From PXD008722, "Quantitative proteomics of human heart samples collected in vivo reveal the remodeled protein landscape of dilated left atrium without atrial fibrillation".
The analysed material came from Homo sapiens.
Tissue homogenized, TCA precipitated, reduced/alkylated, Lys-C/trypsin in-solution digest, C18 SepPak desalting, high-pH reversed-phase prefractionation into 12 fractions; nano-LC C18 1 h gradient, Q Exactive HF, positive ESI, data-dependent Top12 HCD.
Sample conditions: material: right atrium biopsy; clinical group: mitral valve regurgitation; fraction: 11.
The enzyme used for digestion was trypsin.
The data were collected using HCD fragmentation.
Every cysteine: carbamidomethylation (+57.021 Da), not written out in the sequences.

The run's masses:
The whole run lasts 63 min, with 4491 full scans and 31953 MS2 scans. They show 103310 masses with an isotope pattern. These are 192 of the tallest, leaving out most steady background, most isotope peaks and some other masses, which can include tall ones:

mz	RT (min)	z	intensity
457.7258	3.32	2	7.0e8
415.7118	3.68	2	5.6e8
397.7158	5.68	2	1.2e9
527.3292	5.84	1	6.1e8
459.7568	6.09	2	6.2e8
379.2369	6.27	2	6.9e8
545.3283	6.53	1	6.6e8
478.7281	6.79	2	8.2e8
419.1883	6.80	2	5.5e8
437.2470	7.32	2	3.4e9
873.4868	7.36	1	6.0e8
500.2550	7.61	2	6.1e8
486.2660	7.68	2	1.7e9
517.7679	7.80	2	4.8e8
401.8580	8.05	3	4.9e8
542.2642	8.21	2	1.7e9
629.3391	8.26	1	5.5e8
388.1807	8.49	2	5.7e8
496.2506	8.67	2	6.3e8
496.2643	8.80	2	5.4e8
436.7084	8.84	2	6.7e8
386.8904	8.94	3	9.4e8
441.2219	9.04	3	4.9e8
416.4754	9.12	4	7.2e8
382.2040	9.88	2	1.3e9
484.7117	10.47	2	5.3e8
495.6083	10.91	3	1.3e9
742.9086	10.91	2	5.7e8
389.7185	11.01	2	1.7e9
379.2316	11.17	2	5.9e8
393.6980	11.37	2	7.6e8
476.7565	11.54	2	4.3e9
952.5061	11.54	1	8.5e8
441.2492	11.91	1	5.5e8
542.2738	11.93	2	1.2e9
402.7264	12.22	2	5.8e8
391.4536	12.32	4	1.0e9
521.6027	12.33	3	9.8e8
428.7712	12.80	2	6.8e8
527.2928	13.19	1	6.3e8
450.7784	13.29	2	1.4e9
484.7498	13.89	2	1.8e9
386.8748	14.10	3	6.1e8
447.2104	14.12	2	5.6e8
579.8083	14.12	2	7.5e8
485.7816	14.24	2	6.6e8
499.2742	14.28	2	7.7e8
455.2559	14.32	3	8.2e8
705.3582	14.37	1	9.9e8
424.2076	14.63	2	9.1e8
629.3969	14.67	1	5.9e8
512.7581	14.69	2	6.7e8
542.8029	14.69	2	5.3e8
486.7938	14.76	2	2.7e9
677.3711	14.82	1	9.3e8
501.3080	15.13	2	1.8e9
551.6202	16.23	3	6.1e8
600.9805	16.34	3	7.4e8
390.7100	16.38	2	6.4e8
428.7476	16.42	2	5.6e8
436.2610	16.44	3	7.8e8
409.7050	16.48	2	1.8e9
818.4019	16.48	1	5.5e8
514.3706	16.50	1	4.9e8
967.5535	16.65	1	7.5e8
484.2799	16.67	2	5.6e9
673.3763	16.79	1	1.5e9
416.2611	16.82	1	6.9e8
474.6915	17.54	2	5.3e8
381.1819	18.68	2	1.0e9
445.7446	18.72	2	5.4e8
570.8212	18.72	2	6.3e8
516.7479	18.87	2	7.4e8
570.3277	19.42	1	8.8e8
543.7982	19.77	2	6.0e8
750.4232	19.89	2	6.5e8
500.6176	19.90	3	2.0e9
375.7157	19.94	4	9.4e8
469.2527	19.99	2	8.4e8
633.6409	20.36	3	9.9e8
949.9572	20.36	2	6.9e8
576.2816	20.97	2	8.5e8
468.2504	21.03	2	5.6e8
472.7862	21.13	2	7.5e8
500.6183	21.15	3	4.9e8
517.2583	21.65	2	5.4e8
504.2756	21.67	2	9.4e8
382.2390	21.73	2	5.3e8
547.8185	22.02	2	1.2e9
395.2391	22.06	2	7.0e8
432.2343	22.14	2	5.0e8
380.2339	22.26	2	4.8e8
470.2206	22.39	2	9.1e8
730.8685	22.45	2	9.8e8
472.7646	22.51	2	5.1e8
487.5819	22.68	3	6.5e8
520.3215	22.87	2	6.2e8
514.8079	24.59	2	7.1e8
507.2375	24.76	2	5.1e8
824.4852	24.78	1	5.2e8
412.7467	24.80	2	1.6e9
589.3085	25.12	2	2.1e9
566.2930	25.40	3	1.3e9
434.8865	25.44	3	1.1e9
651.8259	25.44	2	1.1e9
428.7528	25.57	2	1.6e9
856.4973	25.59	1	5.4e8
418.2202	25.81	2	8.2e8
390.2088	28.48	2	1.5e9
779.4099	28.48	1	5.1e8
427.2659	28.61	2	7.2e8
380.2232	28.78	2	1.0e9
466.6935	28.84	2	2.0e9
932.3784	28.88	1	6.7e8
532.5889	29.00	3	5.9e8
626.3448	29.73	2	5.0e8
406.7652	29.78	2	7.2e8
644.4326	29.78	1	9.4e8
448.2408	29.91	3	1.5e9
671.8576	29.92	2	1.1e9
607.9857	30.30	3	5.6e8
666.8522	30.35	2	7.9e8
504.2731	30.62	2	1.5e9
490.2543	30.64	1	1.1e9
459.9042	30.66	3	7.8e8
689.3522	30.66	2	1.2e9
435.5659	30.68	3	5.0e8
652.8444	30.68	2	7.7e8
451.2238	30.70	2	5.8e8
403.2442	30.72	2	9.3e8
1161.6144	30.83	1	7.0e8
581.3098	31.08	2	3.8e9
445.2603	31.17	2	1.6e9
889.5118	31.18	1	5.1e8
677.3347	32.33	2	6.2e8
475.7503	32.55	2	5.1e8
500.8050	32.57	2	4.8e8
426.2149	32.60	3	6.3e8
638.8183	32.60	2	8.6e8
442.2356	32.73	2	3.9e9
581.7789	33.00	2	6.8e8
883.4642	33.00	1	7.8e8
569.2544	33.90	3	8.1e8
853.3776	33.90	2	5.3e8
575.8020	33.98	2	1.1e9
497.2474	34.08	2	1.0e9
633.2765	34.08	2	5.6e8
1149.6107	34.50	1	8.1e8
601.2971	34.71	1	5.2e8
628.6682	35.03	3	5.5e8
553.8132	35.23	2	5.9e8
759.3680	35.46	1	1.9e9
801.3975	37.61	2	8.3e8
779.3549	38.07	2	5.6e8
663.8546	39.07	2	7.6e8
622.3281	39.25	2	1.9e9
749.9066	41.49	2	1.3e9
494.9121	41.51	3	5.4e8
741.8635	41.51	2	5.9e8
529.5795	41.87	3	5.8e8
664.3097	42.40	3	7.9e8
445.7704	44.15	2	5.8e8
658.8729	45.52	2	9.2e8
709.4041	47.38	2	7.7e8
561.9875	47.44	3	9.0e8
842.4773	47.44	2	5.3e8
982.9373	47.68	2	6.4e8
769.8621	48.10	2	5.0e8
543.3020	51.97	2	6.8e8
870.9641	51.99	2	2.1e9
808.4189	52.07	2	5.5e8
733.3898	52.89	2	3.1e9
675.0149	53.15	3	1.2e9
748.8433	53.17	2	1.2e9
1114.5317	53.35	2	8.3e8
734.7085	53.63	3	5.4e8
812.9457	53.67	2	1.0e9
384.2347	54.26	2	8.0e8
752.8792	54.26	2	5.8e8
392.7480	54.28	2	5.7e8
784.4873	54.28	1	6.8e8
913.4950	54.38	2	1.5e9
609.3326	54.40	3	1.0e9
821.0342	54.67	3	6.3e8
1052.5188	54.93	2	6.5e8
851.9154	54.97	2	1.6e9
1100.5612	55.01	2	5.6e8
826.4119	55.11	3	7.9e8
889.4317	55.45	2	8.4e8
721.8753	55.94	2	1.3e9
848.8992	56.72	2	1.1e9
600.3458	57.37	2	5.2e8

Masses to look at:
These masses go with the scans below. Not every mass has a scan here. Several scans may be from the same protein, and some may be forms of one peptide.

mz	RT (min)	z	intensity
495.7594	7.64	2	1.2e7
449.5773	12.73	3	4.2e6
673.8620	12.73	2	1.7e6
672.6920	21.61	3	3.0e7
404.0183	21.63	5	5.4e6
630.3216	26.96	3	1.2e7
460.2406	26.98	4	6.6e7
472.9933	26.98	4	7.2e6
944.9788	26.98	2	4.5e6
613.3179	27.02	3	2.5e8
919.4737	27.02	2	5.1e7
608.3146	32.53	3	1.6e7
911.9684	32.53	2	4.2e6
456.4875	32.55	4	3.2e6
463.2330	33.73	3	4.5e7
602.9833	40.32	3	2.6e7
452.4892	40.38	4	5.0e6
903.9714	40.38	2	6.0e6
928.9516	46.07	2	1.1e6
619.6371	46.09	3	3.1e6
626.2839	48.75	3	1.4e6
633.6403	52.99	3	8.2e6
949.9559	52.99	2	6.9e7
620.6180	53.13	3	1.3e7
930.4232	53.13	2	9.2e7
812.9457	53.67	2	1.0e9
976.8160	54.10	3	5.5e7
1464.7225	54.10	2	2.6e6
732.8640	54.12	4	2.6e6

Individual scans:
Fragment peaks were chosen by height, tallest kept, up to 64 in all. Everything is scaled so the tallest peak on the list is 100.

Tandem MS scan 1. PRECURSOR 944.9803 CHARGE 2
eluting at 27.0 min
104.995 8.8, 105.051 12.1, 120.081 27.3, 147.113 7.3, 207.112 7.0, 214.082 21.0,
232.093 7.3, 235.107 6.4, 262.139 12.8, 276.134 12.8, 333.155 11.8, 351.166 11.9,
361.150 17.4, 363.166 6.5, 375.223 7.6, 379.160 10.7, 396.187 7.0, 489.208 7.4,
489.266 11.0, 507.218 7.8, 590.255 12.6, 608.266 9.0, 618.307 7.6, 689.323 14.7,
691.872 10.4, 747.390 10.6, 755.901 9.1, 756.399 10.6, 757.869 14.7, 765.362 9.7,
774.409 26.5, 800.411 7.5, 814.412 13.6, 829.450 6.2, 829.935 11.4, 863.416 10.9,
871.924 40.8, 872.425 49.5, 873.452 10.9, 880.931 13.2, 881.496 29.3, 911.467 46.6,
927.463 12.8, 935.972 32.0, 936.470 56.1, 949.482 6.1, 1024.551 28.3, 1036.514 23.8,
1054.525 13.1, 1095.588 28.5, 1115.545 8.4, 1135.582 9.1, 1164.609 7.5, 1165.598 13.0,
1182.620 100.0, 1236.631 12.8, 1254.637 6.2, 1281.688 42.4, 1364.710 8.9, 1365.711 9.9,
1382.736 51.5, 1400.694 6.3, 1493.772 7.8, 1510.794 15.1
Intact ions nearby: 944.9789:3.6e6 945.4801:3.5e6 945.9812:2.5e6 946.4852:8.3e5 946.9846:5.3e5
Best candidate: GSSFQTVSALHRENLN[Deamidated]K
ID confidence: 0.99
Source protein: Myosin-6 (MYH6, P13533) (or a close relative)
Fragment annotation: 147.11 (y1), 262.14 (y2), 375.22 (y3), 489.27 (y4), 618.31 (y5), 774.41 (y6), 911.47 (y7), 1024.55 (y8), 1095.59 (y9), 1182.62 (y10), 1281.69 (y11), 1382.74 (y12), 691.87 (y12 2+), 1510.79 (y13), 755.90 (y13 2+), 232.09 (b3), 379.16 (b4), 507.22 (b5), 608.27 (b6), 1115.55 (b11), 1400.69 (b13), 757.87 (b14 2+), 814.41 (b15 2+), 871.92 (b16 2+), 756.40 (y6-H2O), 1164.61 (y10-H2O), 1165.60 (y10-NH3), 1365.71 (y12-NH3), 1493.77 (y13-NH3), 747.39 (y13-NH3 2+), 214.08 (b3-H2O), 361.15 (b4-H2O), 489.21 (b5-H2O), 590.26 (b6-H2O), 689.32 (b7-H2O), 863.42 (b16-NH3 2+), 351.17 (a4), 935.97 (precursor-H2O 2+), 936.47 (precursor-NH3 2+), 207.11 (SF-CO internal), 235.11 (SF internal), 276.13 (FQ internal), 363.17 (SFQ internal), 120.08 (immonium F), 872.43 (b16 2+ isotope)

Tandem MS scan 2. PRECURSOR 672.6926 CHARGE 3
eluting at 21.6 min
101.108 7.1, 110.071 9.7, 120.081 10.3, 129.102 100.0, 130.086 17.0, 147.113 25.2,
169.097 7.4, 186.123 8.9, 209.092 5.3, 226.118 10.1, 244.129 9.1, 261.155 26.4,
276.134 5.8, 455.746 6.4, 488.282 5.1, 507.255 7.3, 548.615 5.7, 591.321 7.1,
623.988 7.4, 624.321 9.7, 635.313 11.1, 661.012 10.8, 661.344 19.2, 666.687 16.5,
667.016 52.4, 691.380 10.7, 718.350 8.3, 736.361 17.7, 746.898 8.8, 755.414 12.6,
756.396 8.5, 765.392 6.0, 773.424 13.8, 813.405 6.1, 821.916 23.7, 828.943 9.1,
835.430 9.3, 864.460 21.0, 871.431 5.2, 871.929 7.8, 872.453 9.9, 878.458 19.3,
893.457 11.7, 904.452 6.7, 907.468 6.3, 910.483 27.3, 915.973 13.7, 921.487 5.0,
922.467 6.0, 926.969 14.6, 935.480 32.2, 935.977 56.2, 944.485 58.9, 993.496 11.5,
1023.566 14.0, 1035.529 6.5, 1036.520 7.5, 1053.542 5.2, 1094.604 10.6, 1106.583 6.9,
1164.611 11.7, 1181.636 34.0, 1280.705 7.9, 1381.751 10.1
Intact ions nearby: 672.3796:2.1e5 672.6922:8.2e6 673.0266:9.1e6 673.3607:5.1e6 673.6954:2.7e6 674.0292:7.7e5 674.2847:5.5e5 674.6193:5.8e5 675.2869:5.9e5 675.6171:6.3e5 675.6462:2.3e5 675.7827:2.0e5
Against scan 1, this peptide measures about 127.11 Da heavier. The peaks in common include scan 1's y1. Shifted by that mass, divided by the ion's charge: that scan's b16 2+ to 935.48 (b17 2+ here), y12 2+ to 755.41 (y13 2+ here).
Best candidate: KGSSFQTVSALHRENLNK
ID confidence: 0.99
Source protein: Myosin-6 (MYH6, P13533) (or a close relative)
Fragment annotation: 147.11 (y1), 261.16 (y2), 488.28 (y4), 773.42 (y6), 910.48 (y7), 455.75 (y7 2+), 1023.57 (y8), 1094.60 (y9), 1181.64 (y10), 591.32 (y10 2+), 1280.71 (y11), 1381.75 (y12), 691.38 (y12 2+), 755.41 (y13 2+), 828.94 (y14 2+), 872.45 (y15 2+), 915.97 (y16 2+), 944.49 (y17 2+), 186.12 (b2), 507.26 (b5), 635.31 (b6), 736.36 (b7), 835.43 (b8), 922.47 (b9), 993.50 (b10), 1106.58 (b11), 821.92 (b15 2+), 878.46 (b16 2+), 935.48 (b17 2+), 129.10 (y1-H2O), 130.09 (y1-NH3), 244.13 (y2-NH3), 756.40 (y6-NH3), 893.46 (y7-NH3), 1164.61 (y10-NH3), 746.90 (y13-NH3 2+), 907.47 (y16-NH3 2+), 935.98 (y17-NH3 2+), 169.10 (b2-NH3), 718.35 (b7-H2O), 904.45 (b9-H2O), 813.41 (b15-NH3 2+), 926.97 (b17-NH3 2+), 101.11 (a1), 666.69 (precursor-H2O 3+), 667.02 (precursor-NH3 3+), 276.13 (FQ internal), 110.07 (immonium H), 120.08 (immonium F)

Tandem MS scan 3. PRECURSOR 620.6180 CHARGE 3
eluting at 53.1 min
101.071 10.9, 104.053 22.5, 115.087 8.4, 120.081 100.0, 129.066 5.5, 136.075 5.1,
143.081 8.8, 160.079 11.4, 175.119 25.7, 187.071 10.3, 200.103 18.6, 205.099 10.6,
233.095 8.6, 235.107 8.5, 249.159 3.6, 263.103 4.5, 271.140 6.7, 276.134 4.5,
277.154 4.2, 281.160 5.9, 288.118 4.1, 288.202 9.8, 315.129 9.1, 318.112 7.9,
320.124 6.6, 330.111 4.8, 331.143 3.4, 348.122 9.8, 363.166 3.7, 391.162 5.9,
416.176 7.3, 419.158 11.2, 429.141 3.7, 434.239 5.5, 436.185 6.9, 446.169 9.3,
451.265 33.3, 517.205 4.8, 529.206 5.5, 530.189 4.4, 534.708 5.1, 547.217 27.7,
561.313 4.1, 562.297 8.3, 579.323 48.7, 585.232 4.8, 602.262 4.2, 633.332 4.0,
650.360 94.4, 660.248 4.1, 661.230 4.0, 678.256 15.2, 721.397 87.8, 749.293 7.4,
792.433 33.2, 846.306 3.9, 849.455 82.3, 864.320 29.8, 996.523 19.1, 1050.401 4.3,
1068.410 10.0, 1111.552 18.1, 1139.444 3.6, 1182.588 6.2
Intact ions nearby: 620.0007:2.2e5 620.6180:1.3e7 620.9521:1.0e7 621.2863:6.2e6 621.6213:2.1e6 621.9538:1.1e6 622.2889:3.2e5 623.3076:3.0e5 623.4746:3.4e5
Best candidate: MTDAQMADFGAAAQYLR
ID confidence: 0.99
Source protein: Myosin-6 (MYH6, P13533)
Fragment annotation: 175.12 (y1), 288.20 (y2), 451.27 (y3), 579.32 (y4), 650.36 (y5), 721.40 (y6), 792.43 (y7), 849.46 (y8), 996.52 (y9), 1111.55 (y10), 1182.59 (y11), 233.10 (b2), 348.12 (b3), 419.16 (b4), 547.22 (b5), 678.26 (b6), 749.29 (b7), 864.32 (b8), 1068.41 (b10), 1139.44 (b11), 434.24 (y3-NH3), 561.31 (y4-H2O), 562.30 (y4-NH3), 633.33 (y5-NH3), 330.11 (b3-H2O), 529.21 (b5-H2O), 530.19 (b5-NH3), 660.25 (b6-H2O), 661.23 (b6-NH3), 846.31 (b8-H2O), 1050.40 (b10-H2O), 205.10 (a2), 320.12 (a3), 391.16 (a4), 115.09 (AA-CO internal), 129.07 (GA internal), 143.08 (AA internal), 187.07 (DA internal), 200.10 (AQ internal), 235.11 (DF-CO internal), 249.16 (YL-CO internal), 263.10 (DF internal), 271.14 (AAQ internal), 276.13 (FGA internal), 277.15 (YL internal), 288.12 (TDA internal), 315.13 (DAQ internal), 318.11 (MAD internal), 331.14 (AQM internal), 363.17 (AQY internal), 416.18 (TDAQ internal), 446.17 (DAQM internal), 101.07 (immonium Q), 104.05 (immonium M), 120.08 (immonium F), 136.08 (immonium Y)

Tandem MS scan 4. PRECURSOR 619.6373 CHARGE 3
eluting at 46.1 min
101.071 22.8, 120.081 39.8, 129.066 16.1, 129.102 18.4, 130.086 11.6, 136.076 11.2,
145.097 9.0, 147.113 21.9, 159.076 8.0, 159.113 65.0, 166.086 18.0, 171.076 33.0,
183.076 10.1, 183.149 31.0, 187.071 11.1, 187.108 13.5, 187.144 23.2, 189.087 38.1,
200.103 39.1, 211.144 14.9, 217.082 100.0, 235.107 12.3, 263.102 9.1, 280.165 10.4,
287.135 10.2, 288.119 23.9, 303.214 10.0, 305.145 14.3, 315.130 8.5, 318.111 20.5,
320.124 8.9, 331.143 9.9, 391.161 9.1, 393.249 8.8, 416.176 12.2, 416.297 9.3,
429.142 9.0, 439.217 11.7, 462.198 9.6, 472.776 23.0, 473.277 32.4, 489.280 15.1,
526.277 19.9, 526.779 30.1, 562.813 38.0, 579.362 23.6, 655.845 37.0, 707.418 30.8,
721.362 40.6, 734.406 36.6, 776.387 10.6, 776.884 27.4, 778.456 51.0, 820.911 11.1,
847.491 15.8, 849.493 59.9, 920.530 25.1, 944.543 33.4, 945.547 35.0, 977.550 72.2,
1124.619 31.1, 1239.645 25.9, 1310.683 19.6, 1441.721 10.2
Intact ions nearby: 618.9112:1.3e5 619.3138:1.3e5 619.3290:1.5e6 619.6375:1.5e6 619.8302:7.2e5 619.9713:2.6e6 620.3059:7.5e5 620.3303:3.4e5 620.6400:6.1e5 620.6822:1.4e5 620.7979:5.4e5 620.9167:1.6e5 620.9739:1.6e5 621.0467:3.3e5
Best candidate: TDAQMADFGAAAQYLRK
ID confidence: 0.99
Source protein: Myosin-6 (MYH6, P13533)
Fragment annotation: 147.11 (y1), 303.21 (y2), 416.30 (y3), 579.36 (y4), 707.42 (y5), 778.46 (y6), 849.49 (y7), 920.53 (y8), 977.55 (y9), 489.28 (y9 2+), 1124.62 (y10), 562.81 (y10 2+), 1239.65 (y11), 1310.68 (y12), 655.85 (y12 2+), 1441.72 (y13), 721.36 (y13 2+), 820.91 (y15 2+), 217.08 (b2), 288.12 (b3), 416.18 (b4), 129.10 (y1-H2O), 130.09 (y1-NH3), 776.39 (y14-H2O 2+), 776.88 (y14-NH3 2+), 189.09 (a2), 129.07 (GA internal), 159.08 (DA-CO internal), 187.07 (DA internal), 200.10 (AQ internal), 235.11 (DF-CO internal), 263.10 (DF internal), 315.13 (DAQ internal), 318.11 (MAD internal), 320.12 (DFG internal), 331.14 (AQM internal), 391.16 (ADFG internal), 101.07 (immonium Q), 120.08 (immonium F), 136.08 (immonium Y)

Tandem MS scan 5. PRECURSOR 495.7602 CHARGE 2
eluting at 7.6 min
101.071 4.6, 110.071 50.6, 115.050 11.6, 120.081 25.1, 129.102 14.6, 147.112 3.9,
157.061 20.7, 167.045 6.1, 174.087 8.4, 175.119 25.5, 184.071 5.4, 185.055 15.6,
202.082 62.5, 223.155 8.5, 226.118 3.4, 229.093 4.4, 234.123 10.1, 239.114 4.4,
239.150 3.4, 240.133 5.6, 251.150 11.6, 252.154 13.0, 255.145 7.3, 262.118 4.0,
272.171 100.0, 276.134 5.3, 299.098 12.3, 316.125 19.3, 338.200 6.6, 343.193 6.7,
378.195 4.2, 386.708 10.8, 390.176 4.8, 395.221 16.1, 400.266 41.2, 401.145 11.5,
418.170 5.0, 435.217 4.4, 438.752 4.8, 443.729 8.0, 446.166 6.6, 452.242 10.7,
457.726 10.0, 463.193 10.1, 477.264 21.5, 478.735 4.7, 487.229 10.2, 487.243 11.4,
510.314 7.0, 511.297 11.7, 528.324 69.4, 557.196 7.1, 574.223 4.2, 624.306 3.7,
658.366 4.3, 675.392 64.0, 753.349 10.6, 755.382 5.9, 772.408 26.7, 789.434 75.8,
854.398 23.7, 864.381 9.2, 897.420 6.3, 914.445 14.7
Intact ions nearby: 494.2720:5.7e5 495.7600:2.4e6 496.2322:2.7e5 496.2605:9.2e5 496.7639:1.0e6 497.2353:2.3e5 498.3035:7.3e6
Best candidate: SNNFQKPR
ID confidence: 0.99
Source protein: Myosin-6 (MYH6, P13533)
Fragment annotation: 175.12 (y1), 272.17 (y2), 400.27 (y3), 528.32 (y4), 675.39 (y5), 338.20 (y5 2+), 789.43 (y6), 395.22 (y6 2+), 452.24 (y7 2+), 202.08 (b2), 316.13 (b3), 463.19 (b4), 255.15 (y2-NH3), 510.31 (y4-H2O), 511.30 (y4-NH3), 658.37 (y5-NH3), 772.41 (y6-NH3), 386.71 (y6-NH3 2+), 443.73 (y7-NH3 2+), 184.07 (b2-H2O), 185.06 (b2-NH3), 299.10 (b3-NH3), 446.17 (b4-NH3), 574.22 (b5-NH3), 174.09 (a2), 487.24 (precursor-NH3 2+), 229.09 (NN internal), 234.12 (NF-CO internal), 262.12 (NF internal), 276.13 (FQ internal), 390.18 (NFQ internal), 101.07 (immonium Q), 120.08 (immonium F)

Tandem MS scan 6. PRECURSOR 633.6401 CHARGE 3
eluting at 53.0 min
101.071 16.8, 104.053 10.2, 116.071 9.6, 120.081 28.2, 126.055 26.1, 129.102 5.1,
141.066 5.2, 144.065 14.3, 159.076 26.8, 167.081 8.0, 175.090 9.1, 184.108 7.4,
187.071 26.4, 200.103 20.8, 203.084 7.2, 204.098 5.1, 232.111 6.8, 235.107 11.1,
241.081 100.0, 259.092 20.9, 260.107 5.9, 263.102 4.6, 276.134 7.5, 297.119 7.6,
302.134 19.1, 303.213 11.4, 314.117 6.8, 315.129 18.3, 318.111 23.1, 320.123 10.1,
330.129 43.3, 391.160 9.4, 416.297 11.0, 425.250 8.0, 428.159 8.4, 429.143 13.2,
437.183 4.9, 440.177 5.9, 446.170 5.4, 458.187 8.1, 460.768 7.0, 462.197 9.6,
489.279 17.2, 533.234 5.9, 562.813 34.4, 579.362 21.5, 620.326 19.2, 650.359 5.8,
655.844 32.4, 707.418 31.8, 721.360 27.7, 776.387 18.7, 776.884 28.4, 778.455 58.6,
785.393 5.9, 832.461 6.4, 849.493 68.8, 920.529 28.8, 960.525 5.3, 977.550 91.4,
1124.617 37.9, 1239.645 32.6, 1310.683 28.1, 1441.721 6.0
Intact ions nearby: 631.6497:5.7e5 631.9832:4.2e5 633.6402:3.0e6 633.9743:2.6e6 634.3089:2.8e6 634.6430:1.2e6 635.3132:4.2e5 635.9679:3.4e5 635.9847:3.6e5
Against scan 4, the neutral mass is about 42.01 Da heavier. The peaks in common include scan 4's y9 2+, y10, y10 2+, y11, y12, y12 2+, y13 and y13 2+. Shifted by that mass: scan 4's b2 to 259.09, b3 to 330.13, b4 to 458.19.
Best candidate: [Acetyl]-TDAQMADFGAAAQYLRK
ID confidence: 0.99
Source protein: Myosin-6 (MYH6, P13533)
Fragment annotation: 303.21 (y2), 416.30 (y3), 579.36 (y4), 707.42 (y5), 778.46 (y6), 849.49 (y7), 425.25 (y7 2+), 920.53 (y8), 460.77 (y8 2+), 977.55 (y9), 489.28 (y9 2+), 1124.62 (y10), 562.81 (y10 2+), 1239.65 (y11), 620.33 (y11 2+), 1310.68 (y12), 655.84 (y12 2+), 1441.72 (y13), 721.36 (y13 2+), 785.39 (y14 2+), 144.07 (b1), 259.09 (b2), 330.13 (b3), 458.19 (b4), 129.10 (y1-H2O), 832.46 (y7-NH3), 960.53 (y9-NH3), 776.39 (y14-H2O 2+), 776.88 (y14-NH3 2+), 241.08 (b2-H2O), 440.18 (b4-H2O), 116.07 (a1), 302.13 (a3), 159.08 (DA-CO internal), 175.09 (MA-CO internal), 187.07 (DA internal), 200.10 (AQ internal), 203.08 (MA internal), 232.11 (QM-CO internal), 235.11 (DF-CO internal), 260.11 (QM internal), 263.10 (DF internal), 276.13 (FGA internal), 315.13 (DAQ internal), 318.11 (MAD internal), 320.12 (DFG internal), 391.16 (ADFG internal), 446.17 (DAQM internal), 101.07 (immonium Q), 104.05 (immonium M), 120.08 (immonium F)

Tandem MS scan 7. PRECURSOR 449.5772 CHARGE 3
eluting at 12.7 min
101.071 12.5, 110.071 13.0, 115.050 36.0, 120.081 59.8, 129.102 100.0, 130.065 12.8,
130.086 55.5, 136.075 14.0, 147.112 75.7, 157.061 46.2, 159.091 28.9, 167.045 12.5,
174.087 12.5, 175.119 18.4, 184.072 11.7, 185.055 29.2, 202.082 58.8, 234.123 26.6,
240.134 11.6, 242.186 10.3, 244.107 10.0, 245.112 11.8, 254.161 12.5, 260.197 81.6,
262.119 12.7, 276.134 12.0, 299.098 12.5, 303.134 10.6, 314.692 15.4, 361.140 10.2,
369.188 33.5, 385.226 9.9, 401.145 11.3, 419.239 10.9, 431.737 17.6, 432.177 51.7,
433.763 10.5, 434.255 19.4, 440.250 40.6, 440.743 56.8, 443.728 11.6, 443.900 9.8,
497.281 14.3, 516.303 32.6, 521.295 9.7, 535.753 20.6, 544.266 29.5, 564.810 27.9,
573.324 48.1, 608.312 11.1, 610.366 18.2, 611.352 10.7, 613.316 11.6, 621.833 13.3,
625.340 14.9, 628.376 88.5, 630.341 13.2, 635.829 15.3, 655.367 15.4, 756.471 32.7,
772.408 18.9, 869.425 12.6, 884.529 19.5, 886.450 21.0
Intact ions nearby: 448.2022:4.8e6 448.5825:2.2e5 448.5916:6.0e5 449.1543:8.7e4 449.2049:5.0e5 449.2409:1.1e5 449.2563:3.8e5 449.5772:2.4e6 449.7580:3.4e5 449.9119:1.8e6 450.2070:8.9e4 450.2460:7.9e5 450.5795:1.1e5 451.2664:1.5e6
Against scan 5, this peptide measures about 356.20 Da heavier. Recurring here: scan 5's b2. Moved by the same mass, divided by the ion's charge: that scan's y2 to 628.38 (y5 here), y3 to 756.47 (y6 here), y4 to 884.53 (y7 here), y5 2+ to 516.30 (y8 2+ here), y6 2+ to 573.32 (y9 2+ here).
Best candidate: SNNFQKPRN[Deamidated]IK
ID confidence: 0.98
Source protein: Myosin-6 (MYH6, P13533)
Fragment annotation: 147.11 (y1), 260.20 (y2), 628.38 (y5), 314.69 (y5 2+), 756.47 (y6), 884.53 (y7), 516.30 (y8 2+), 573.32 (y9 2+), 630.34 (y10 2+), 202.08 (b2), 544.27 (b9 2+), 129.10 (y1-H2O), 130.09 (y1-NH3), 242.19 (y2-H2O), 611.35 (y5-NH3), 434.26 (y7-NH3 2+), 564.81 (y9-NH3 2+), 621.83 (y10-NH3 2+), 184.07 (b2-H2O), 185.06 (b2-NH3), 299.10 (b3-NH3), 535.75 (b9-NH3 2+), 174.09 (a2), 443.90 (precursor-NH3 3+), 234.12 (NF-CO internal), 254.16 (PR internal), 262.12 (NF internal), 276.13 (FQ internal), 369.19 (PRN[Deamidated] internal), 497.28 (KPRN[Deamidated] internal), 101.07 (immonium Q), 120.08 (immonium F)

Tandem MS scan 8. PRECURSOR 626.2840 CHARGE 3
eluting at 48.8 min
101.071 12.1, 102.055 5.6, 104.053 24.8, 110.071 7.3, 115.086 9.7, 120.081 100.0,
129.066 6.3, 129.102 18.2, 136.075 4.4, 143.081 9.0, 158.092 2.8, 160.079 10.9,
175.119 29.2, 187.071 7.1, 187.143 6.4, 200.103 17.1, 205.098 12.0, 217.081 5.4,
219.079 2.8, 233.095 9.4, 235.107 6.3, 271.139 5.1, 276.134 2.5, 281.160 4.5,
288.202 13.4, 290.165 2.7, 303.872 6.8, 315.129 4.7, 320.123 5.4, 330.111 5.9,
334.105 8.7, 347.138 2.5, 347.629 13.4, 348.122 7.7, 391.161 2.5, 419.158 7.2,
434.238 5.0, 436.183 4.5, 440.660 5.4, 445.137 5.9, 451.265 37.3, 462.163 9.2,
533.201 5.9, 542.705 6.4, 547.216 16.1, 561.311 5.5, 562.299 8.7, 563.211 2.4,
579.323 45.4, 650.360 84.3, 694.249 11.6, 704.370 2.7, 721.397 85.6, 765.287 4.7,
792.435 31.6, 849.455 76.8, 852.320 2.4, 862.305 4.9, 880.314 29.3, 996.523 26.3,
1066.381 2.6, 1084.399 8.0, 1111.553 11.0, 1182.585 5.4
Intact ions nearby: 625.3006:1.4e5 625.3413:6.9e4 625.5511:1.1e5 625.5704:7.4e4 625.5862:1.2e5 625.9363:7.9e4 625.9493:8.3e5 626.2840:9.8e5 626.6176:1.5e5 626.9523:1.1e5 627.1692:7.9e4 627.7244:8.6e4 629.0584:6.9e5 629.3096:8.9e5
Best candidate: MTDAQM[Oxidation]ADFGAAAQYLR via the M+1 peak
ID confidence: 0.99
Source protein: Myosin-6 (MYH6, P13533)
Fragment annotation: 175.12 (y1), 288.20 (y2), 451.27 (y3), 579.32 (y4), 290.17 (y4 2+), 650.36 (y5), 721.40 (y6), 792.44 (y7), 849.46 (y8), 996.52 (y9), 1111.55 (y10), 1182.59 (y11), 233.10 (b2), 348.12 (b3), 419.16 (b4), 547.22 (b5), 694.25 (b6), 765.29 (b7), 880.31 (b8), 1084.40 (b10), 158.09 (y1-NH3), 434.24 (y3-NH3), 561.31 (y4-H2O), 562.30 (y4-NH3), 704.37 (y6-NH3), 330.11 (b3-H2O), 862.31 (b8-H2O), 205.10 (a2), 320.12 (a3), 391.16 (a4), 852.32 (a8), 115.09 (AA-CO internal), 129.07 (GA internal), 143.08 (AA internal), 187.07 (DA internal), 200.10 (AQ internal), 217.08 (TD internal), 219.08 (M[Oxidation]A internal), 271.14 (AAQ internal), 276.13 (FGA internal), 315.13 (DAQ internal), 334.11 (M[Oxidation]AD internal), 347.14 (AQM[Oxidation] internal), 462.16 (DAQM[Oxidation] internal), 101.07 (immonium Q), 104.05 (immonium M), 120.08 (immonium F), 136.08 (immonium Y)

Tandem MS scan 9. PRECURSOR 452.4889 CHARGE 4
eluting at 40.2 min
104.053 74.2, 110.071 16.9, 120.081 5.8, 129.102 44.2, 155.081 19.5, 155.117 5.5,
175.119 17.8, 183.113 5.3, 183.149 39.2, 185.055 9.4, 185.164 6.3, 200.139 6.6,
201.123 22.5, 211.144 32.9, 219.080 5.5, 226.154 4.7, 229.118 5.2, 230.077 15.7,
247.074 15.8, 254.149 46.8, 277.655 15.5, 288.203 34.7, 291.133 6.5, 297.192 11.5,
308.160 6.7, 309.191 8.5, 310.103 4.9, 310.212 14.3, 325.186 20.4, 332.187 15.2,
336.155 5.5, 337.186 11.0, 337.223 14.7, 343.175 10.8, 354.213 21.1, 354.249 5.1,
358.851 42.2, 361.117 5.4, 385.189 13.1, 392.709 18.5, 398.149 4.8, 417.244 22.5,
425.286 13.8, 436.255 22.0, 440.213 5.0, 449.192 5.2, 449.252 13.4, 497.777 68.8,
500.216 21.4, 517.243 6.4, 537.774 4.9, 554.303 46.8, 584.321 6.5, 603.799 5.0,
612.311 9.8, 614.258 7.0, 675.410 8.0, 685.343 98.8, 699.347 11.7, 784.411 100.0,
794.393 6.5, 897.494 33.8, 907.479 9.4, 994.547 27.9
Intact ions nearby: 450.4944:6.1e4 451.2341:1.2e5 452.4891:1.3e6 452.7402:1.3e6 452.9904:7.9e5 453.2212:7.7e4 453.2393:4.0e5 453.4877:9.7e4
Best candidate: KAPGVMDNPLVMHQ[Deamidated]LR
ID confidence: 0.99
Source protein: Myosin-6 (MYH6, P13533)
Fragment annotation: 175.12 (y1), 288.20 (y2), 417.24 (y3), 554.30 (y4), 277.66 (y4 2+), 685.34 (y5), 343.18 (y5 2+), 229.12 (y5 3+), 784.41 (y6), 392.71 (y6 2+), 897.49 (y7), 449.25 (y7 2+), 994.55 (y8), 497.78 (y8 2+), 332.19 (y8 3+), 612.31 (y10 2+), 200.14 (b2), 297.19 (b3), 354.21 (b4), 584.32 (b6), 699.35 (b7), 603.80 (y10-NH3 2+), 183.11 (b2-NH3), 337.19 (b4-NH3), 436.26 (b5-NH3), 155.08 (PG internal), 183.15 (PL-CO internal), 211.14 (PL internal), 219.08 (MD-CO internal), 230.08 (DN internal), 247.07 (MD internal), 254.15 (PGV internal), 310.21 (PLV internal), 325.19 (NPL internal), 361.12 (MDN internal), 385.19 (PGVM internal), 398.15 (MHQ[Deamidated] internal), 440.21 (DNPL internal), 500.22 (PGVMD internal), 614.26 (PGVMDN internal), 104.05 (immonium M), 110.07 (immonium H)

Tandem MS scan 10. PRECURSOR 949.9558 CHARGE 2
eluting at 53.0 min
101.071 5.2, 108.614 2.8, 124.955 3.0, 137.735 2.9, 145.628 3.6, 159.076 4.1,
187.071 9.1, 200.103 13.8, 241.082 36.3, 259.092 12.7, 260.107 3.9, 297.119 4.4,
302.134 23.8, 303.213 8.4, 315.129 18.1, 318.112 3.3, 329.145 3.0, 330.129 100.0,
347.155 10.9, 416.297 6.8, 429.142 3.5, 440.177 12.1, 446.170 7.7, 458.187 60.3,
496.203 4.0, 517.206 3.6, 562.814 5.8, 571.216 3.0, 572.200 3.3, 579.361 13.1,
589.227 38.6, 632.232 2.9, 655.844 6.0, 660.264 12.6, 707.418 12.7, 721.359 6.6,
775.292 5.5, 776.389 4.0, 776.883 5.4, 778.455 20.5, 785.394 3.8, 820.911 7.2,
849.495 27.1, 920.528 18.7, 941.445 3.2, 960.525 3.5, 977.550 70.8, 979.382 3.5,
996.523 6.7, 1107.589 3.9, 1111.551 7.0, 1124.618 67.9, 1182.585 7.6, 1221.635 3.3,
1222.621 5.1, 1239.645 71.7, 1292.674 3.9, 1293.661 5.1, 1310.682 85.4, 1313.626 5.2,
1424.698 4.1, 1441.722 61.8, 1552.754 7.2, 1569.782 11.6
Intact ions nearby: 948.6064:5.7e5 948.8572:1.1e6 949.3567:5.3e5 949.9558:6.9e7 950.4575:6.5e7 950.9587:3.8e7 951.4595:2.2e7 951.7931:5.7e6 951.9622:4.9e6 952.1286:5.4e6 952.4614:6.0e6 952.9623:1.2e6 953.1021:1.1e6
Same neutral mass as scan 6, at another charge and at about the same time. Recurring here: scan 6's y10, y10 2+, y11, y12, y12 2+, y13, y13 2+ and y14 2+.
Best candidate: [Acetyl]-TDAQMADFGAAAQYLRK
ID confidence: 0.99
Source protein: Myosin-6 (MYH6, P13533)
Fragment annotation: 303.21 (y2), 416.30 (y3), 579.36 (y4), 707.42 (y5), 778.46 (y6), 849.50 (y7), 920.53 (y8), 977.55 (y9), 1124.62 (y10), 562.81 (y10 2+), 1239.65 (y11), 1310.68 (y12), 655.84 (y12 2+), 1441.72 (y13), 721.36 (y13 2+), 1569.78 (y14), 785.39 (y14 2+), 820.91 (y15 2+), 259.09 (b2), 330.13 (b3), 458.19 (b4), 589.23 (b5), 660.26 (b6), 775.29 (b7), 979.38 (b9), 960.53 (y9-NH3), 1107.59 (y10-NH3), 1221.64 (y11-H2O), 1222.62 (y11-NH3), 1292.67 (y12-H2O), 1293.66 (y12-NH3), 1424.70 (y13-NH3), 1552.75 (y14-NH3), 776.39 (y14-H2O 2+), 776.88 (y14-NH3 2+), 241.08 (b2-H2O), 440.18 (b4-H2O), 571.22 (b5-H2O), 572.20 (b5-NH3), 302.13 (a3), 941.45 (precursor-NH3 2+), 159.08 (DA-CO internal), 187.07 (DA internal), 200.10 (AQ internal), 260.11 (QM internal), 315.13 (DAQ internal), 318.11 (MAD internal), 446.17 (DAQM internal), 101.07 (immonium Q)

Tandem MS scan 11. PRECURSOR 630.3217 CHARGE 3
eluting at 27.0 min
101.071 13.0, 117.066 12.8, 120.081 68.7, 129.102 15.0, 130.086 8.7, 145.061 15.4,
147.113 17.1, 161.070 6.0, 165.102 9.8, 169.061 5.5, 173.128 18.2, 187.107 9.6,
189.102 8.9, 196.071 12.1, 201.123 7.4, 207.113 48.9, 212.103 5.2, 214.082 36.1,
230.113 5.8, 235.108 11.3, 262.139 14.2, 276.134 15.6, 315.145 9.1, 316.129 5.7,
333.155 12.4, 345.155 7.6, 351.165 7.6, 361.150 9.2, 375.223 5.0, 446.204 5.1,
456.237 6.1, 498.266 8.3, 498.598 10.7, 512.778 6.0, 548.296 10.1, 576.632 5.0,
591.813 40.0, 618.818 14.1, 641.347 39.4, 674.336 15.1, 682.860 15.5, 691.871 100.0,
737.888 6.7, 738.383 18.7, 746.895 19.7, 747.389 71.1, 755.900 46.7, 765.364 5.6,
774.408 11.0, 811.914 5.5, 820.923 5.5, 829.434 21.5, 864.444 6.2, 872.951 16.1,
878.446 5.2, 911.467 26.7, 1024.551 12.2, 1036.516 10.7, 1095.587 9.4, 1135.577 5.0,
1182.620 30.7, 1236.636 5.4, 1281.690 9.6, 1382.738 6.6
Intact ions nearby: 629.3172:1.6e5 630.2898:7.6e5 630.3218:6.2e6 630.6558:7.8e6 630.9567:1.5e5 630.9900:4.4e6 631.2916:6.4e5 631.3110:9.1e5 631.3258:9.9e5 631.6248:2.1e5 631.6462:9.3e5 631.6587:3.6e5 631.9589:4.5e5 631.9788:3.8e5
Same neutral mass as scan 1, in a different charge state and at about the same time. Shared peaks include that scan's y7, y8, y9, y10, y11, y12, y12 2+ and y13 2+.
Best candidate: GSSFQTVSALHRENLN[Deamidated]K
ID confidence: 0.99
Source protein: Myosin-6 (MYH6, P13533) (or a close relative)
Fragment annotation: 147.11 (y1), 262.14 (y2), 375.22 (y3), 774.41 (y6), 911.47 (y7), 456.24 (y7 2+), 1024.55 (y8), 512.78 (y8 2+), 1095.59 (y9), 548.30 (y9 2+), 1182.62 (y10), 591.81 (y10 2+), 1281.69 (y11), 641.35 (y11 2+), 1382.74 (y12), 691.87 (y12 2+), 755.90 (y13 2+), 829.43 (y14 2+), 872.95 (y15 2+), 145.06 (b2), 129.10 (y1-H2O), 130.09 (y1-NH3), 682.86 (y12-H2O 2+), 746.90 (y13-H2O 2+), 747.39 (y13-NH3 2+), 820.92 (y14-NH3 2+), 864.44 (y15-NH3 2+), 214.08 (b3-H2O), 361.15 (b4-H2O), 117.07 (a2), 173.13 (TV-CO internal), 187.11 (VS internal), 201.12 (TV internal), 207.11 (SF-CO internal), 212.10 (QT-H2O internal), 230.11 (QT internal), 235.11 (SF internal), 276.13 (FQ internal), 101.07 (immonium Q), 120.08 (immonium F)

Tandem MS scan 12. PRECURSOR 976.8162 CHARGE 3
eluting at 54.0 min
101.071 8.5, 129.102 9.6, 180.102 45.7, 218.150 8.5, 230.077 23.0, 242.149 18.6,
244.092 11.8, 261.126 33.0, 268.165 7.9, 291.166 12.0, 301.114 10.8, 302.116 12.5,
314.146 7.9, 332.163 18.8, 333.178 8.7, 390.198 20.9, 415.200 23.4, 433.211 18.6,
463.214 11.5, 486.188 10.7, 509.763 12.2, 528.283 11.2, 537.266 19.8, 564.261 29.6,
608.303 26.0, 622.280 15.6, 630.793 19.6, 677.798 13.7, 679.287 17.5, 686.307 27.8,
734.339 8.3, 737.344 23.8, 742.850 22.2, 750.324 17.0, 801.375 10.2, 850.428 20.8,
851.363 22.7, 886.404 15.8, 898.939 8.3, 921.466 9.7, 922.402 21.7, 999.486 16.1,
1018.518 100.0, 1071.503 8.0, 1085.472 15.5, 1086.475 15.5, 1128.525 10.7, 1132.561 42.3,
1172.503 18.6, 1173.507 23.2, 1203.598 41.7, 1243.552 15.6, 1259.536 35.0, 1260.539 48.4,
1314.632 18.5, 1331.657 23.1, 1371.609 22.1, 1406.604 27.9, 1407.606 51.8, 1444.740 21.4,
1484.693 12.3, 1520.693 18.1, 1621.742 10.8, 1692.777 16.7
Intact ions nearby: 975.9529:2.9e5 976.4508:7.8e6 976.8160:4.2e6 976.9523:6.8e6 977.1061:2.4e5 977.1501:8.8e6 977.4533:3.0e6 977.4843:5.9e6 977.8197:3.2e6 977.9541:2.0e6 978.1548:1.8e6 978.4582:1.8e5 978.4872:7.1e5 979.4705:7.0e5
Best candidate: DNANANKGTLEDQIIQANPALEAFGN[Deamidated]AK
ID confidence: 0.99
Source protein: Myosin-6 (MYH6, P13533)
Fragment annotation: 218.15 (y2), 333.18 (y3), 390.20 (y4), 537.27 (y5), 608.30 (y6), 737.34 (y7), 850.43 (y8), 921.47 (y9), 1018.52 (y10), 509.76 (y10 2+), 1132.56 (y11), 1203.60 (y12), 1331.66 (y13), 1444.74 (y14), 230.08 (b2), 301.11 (b3), 486.19 (b5), 886.40 (b9), 999.49 (b10), 1128.53 (b11), 1243.55 (b12), 622.28 (b12 2+), 1371.61 (b13), 686.31 (b13 2+), 1484.69 (b14), 742.85 (b14 2+), 898.94 (b17 2+), 129.10 (y1-H2O), 1314.63 (y13-NH3), 677.80 (b13-NH3 2+), 734.34 (b14-NH3 2+), 242.15 (QI internal), 244.09 (DQ internal), 314.15 (QAN internal), 101.07 (immonium Q)

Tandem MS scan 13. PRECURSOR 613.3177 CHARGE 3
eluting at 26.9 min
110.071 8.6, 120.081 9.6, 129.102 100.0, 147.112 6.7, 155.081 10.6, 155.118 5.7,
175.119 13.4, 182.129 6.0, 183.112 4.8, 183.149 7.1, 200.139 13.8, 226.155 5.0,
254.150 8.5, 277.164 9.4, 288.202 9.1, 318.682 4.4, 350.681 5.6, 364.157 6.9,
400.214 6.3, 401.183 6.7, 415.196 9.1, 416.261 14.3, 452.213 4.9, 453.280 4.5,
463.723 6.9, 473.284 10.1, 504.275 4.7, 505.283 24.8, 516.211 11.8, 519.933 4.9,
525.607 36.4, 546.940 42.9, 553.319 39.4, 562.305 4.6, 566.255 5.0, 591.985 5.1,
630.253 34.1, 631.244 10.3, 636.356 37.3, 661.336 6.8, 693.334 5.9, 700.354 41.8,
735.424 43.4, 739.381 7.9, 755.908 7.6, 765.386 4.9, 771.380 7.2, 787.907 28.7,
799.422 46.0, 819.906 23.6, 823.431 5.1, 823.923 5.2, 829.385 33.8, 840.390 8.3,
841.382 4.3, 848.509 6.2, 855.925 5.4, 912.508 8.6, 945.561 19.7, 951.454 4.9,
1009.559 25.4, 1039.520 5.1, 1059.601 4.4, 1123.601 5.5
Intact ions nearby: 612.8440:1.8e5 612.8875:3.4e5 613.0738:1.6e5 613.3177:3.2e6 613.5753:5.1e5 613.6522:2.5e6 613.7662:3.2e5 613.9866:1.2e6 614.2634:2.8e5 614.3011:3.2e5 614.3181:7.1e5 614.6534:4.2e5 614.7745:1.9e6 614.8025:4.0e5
Relative to scan 9, this peptide measures about 31.00 Da heavier. Recurring here: that scan's b2, y1 and y2.
Best candidate: KAPGVM[Oxidation]DNPLVM[Oxidation]HQLR
ID confidence: 0.99
Source protein: Myosin-6 (MYH6, P13533)
Fragment annotation: 175.12 (y1), 288.20 (y2), 416.26 (y3), 553.32 (y4), 277.16 (y4 2+), 700.35 (y5), 350.68 (y5 2+), 799.42 (y6), 400.21 (y6 2+), 912.51 (y7), 1009.56 (y8), 505.28 (y8 2+), 1123.60 (y9), 562.31 (y9 2+), 693.33 (y11 2+), 771.38 (y13 2+), 819.91 (y14 2+), 546.94 (y14 3+), 200.14 (b2), 453.28 (b5), 829.39 (b8), 415.20 (b8 2+), 463.72 (b9 2+), 1039.52 (b10), 636.36 (y5-CH4SO), 318.68 (y5-CH4SO 2+), 735.42 (y6-CH4SO), 848.51 (y7-CH4SO), 945.56 (y8-CH4SO), 473.28 (y8-CH4SO 2+), 1059.60 (y9-CH4SO), 661.34 (y11-CH4SO 2+), 739.38 (y13-CH4SO 2+), 787.91 (y14-CH4SO 2+), 182.13 (b2-H2O), 183.11 (b2-NH3), 765.39 (b8-CH4SO), 591.99 (precursor-CH4SO 3+), 155.08 (PG internal), 254.15 (PGV internal), 401.18 (PGVM[Oxidation] internal), 516.21 (PGVM[Oxidation]D internal), 630.25 (PGVM[Oxidation]DN internal), 110.07 (immonium H)

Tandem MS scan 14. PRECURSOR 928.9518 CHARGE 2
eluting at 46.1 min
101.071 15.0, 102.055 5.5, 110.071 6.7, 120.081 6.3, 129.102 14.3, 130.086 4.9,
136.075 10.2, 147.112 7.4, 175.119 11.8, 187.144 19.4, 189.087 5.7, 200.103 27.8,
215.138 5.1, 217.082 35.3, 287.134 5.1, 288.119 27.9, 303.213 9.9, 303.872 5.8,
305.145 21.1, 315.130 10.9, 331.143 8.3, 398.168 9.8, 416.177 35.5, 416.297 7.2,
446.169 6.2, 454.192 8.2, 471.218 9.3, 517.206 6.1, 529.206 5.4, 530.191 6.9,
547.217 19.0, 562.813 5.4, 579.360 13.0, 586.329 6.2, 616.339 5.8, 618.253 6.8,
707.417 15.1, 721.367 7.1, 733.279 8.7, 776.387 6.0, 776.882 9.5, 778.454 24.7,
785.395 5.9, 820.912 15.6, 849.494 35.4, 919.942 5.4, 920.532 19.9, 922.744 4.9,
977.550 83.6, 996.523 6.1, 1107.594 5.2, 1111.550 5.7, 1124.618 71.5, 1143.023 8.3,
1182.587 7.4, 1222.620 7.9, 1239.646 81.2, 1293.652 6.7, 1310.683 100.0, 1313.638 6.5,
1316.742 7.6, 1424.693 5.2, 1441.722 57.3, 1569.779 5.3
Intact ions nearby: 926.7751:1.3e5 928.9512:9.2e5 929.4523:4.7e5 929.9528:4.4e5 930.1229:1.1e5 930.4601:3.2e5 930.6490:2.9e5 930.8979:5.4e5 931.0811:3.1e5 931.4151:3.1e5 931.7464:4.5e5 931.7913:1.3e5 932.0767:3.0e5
Same neutral mass as scan 4, at another charge and at about the same time. Recurring here: that scan's y9, y10, y10 2+, y11, y12, y13, y13 2+ and y15 2+.
Best candidate: TDAQMADFGAAAQYLRK
ID confidence: 0.99
Source protein: Myosin-6 (MYH6, P13533)
Fragment annotation: 147.11 (y1), 303.21 (y2), 416.30 (y3), 579.36 (y4), 707.42 (y5), 778.45 (y6), 849.49 (y7), 920.53 (y8), 977.55 (y9), 1124.62 (y10), 562.81 (y10 2+), 1239.65 (y11), 1310.68 (y12), 1441.72 (y13), 721.37 (y13 2+), 1569.78 (y14), 785.40 (y14 2+), 820.91 (y15 2+), 217.08 (b2), 288.12 (b3), 416.18 (b4), 547.22 (b5), 618.25 (b6), 733.28 (b7), 129.10 (y1-H2O), 130.09 (y1-NH3), 1107.59 (y10-NH3), 1222.62 (y11-NH3), 1293.65 (y12-NH3), 1424.69 (y13-NH3), 776.39 (y14-H2O 2+), 776.88 (y14-NH3 2+), 398.17 (b4-H2O), 529.21 (b5-H2O), 530.19 (b5-NH3), 189.09 (a2), 919.94 (precursor-H2O 2+), 200.10 (AQ internal), 315.13 (DAQ internal), 331.14 (AQM internal), 446.17 (DAQM internal), 101.07 (immonium Q), 120.08 (immonium F), 136.08 (immonium Y)

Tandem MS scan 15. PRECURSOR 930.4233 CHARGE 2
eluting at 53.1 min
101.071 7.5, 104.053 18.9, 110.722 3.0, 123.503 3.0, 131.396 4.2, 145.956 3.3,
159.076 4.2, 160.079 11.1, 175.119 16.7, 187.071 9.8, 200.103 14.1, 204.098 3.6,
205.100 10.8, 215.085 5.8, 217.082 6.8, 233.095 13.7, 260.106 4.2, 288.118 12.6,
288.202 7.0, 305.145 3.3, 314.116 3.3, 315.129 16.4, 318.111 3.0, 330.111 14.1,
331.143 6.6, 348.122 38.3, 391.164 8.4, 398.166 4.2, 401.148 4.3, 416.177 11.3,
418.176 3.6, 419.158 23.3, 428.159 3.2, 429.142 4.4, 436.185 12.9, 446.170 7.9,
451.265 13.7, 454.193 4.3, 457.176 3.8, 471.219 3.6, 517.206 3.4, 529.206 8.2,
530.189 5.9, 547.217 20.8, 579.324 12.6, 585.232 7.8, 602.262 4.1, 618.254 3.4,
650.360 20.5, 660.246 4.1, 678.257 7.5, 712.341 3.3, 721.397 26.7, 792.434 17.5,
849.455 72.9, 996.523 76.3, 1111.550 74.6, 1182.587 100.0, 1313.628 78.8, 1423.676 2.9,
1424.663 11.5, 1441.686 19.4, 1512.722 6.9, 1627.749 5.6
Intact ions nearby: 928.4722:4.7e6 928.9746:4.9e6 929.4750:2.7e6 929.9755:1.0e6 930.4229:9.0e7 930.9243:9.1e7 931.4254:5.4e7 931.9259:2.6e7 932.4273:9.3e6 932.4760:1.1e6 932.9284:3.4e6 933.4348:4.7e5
Same neutral mass as scan 3, in a different charge state and at about the same time. Recurring here: scan 3's y4, y5, y6, y7, y8, y9, y10 and y11.
Best candidate: MTDAQMADFGAAAQYLR
ID confidence: 0.99
Source protein: Myosin-6 (MYH6, P13533)
Fragment annotation: 175.12 (y1), 288.20 (y2), 451.27 (y3), 579.32 (y4), 650.36 (y5), 721.40 (y6), 792.43 (y7), 849.46 (y8), 996.52 (y9), 1111.55 (y10), 1182.59 (y11), 1313.63 (y12), 1441.69 (y13), 1512.72 (y14), 1627.75 (y15), 233.10 (b2), 348.12 (b3), 419.16 (b4), 547.22 (b5), 678.26 (b6), 1423.68 (y13-H2O), 1424.66 (y13-NH3), 712.34 (y13-H2O 2+), 215.09 (b2-H2O), 330.11 (b3-H2O), 401.15 (b4-H2O), 529.21 (b5-H2O), 530.19 (b5-NH3), 660.25 (b6-H2O), 205.10 (a2), 391.16 (a4), 159.08 (DA-CO internal), 187.07 (DA internal), 200.10 (AQ internal), 217.08 (TD internal), 260.11 (QM internal), 288.12 (TDA internal), 315.13 (DAQ internal), 318.11 (MAD internal), 331.14 (AQM internal), 416.18 (TDAQ internal), 446.17 (DAQM internal), 101.07 (immonium Q), 104.05 (immonium M)

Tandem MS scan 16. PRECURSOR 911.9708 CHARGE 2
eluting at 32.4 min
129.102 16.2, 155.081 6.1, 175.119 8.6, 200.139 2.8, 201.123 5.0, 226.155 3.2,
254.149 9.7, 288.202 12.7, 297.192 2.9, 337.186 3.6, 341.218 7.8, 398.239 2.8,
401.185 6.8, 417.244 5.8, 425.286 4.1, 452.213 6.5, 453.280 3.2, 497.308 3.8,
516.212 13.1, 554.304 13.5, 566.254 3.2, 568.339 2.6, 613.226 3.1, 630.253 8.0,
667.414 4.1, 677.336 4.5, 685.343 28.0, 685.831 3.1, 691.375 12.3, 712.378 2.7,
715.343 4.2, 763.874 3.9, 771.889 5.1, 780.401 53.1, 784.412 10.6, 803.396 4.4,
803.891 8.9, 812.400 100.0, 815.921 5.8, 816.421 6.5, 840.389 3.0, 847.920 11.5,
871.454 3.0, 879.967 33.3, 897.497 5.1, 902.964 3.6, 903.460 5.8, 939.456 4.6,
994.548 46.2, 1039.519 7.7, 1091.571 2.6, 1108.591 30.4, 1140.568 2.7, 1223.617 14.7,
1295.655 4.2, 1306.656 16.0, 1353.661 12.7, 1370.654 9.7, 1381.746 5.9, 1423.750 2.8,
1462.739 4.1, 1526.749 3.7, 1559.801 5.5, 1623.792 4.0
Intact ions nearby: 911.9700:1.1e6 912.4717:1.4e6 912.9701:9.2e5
Compared with scan 13, the neutral mass is about 15.00 Da lighter. Recurring here: scan 13's b2, b5, b10, y1 and y2. Shifted by that mass: scan 13's y5 to 685.34, y6 to 784.41, y7 to 897.50, y8 to 994.55, y9 to 1108.59.
Best candidate: KAPGVM[Oxidation]DNPLVMHQ[Deamidated]LR
ID confidence: 0.99
Source protein: Myosin-6 (MYH6, P13533)
Fragment annotation: 175.12 (y1), 288.20 (y2), 417.24 (y3), 554.30 (y4), 685.34 (y5), 784.41 (y6), 897.50 (y7), 994.55 (y8), 1108.59 (y9), 1223.62 (y10), 1370.65 (y11), 685.83 (y11 2+), 1526.75 (y13), 763.87 (y13 2+), 1623.79 (y14), 812.40 (y14 2+), 847.92 (y15 2+), 200.14 (b2), 297.19 (b3), 453.28 (b5), 715.34 (b7), 1039.52 (b10), 1091.57 (y9-NH3), 1306.66 (y11-CH4SO), 1462.74 (y13-CH4SO), 1559.80 (y14-CH4SO), 780.40 (y14-CH4SO 2+), 803.40 (y14-H2O 2+), 803.89 (y14-NH3 2+), 815.92 (y15-CH4SO 2+), 337.19 (b4-NH3), 425.29 (a5), 879.97 (precursor-CH4SO 2+), 902.96 (precursor-H2O 2+), 903.46 (precursor-NH3 2+), 155.08 (PG internal), 254.15 (PGV internal), 401.19 (PGVM[Oxidation] internal), 516.21 (PGVM[Oxidation]D internal), 630.25 (PGVM[Oxidation]DN internal), 816.42 (y15-CH4SO 2+ isotope)

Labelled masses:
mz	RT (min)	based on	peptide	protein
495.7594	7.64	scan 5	SNNFQKPR	MYH6
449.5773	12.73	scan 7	SNNFQKPRN[Deamidated]IK	MYH6
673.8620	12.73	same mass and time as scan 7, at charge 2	SNNFQKPRN[Deamidated]IK	MYH6
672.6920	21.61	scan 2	KGSSFQTVSALHRENLNK	MYH6 (or a close relative)
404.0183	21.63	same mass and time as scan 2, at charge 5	KGSSFQTVSALHRENLNK	MYH6 (or a close relative)
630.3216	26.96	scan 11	GSSFQTVSALHRENLN[Deamidated]K	MYH6 (or a close relative)
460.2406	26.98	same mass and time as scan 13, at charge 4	KAPGVM[Oxidation]DNPLVM[Oxidation]HQLR	MYH6
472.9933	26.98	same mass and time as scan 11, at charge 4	GSSFQTVSALHRENLN[Deamidated]K	MYH6 (or a close relative)
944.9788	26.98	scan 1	GSSFQTVSALHRENLN[Deamidated]K	MYH6 (or a close relative)
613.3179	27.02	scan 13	KAPGVM[Oxidation]DNPLVM[Oxidation]HQLR	MYH6
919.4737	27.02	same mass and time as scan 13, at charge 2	KAPGVM[Oxidation]DNPLVM[Oxidation]HQLR	MYH6
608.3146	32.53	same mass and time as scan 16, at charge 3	KAPGVM[Oxidation]DNPLVMHQ[Deamidated]LR	MYH6
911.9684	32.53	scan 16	KAPGVM[Oxidation]DNPLVMHQ[Deamidated]LR	MYH6
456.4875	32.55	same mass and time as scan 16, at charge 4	KAPGVM[Oxidation]DNPLVMHQ[Deamidated]LR	MYH6
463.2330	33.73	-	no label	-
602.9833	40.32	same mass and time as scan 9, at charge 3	KAPGVMDNPLVMHQ[Deamidated]LR	MYH6
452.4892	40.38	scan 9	KAPGVMDNPLVMHQ[Deamidated]LR	MYH6
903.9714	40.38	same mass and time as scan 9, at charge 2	KAPGVMDNPLVMHQ[Deamidated]LR	MYH6
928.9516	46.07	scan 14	TDAQMADFGAAAQYLRK	MYH6
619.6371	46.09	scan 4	TDAQMADFGAAAQYLRK	MYH6
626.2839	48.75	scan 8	MTDAQM[Oxidation]ADFGAAAQYLR via the M+1 peak	MYH6
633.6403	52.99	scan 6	[Acetyl]-TDAQMADFGAAAQYLRK	MYH6
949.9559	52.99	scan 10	[Acetyl]-TDAQMADFGAAAQYLRK	MYH6
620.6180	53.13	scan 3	MTDAQMADFGAAAQYLR	MYH6
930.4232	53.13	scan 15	MTDAQMADFGAAAQYLR	MYH6
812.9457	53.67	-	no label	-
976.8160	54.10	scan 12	DNANANKGTLEDQIIQANPALEAFGN[Deamidated]AK	MYH6
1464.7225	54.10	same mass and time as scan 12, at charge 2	DNANANKGTLEDQIIQANPALEAFGN[Deamidated]AK	MYH6
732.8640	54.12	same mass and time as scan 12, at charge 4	DNANANKGTLEDQIIQANPALEAFGN[Deamidated]AK	MYH6

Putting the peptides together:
- Scans 1, 2, 3, 4, 5, 6, 7, 8, 9, 10, 11, 12, 13, 14, 15 and 16: 8 peptides of Myosin-6 (MYH6, P13533). These scans cover residues 1-18, 208-235, 561-571, 642-659 and 681-696 of its 1939 residues. 2 of the peptides could also come from a close relative.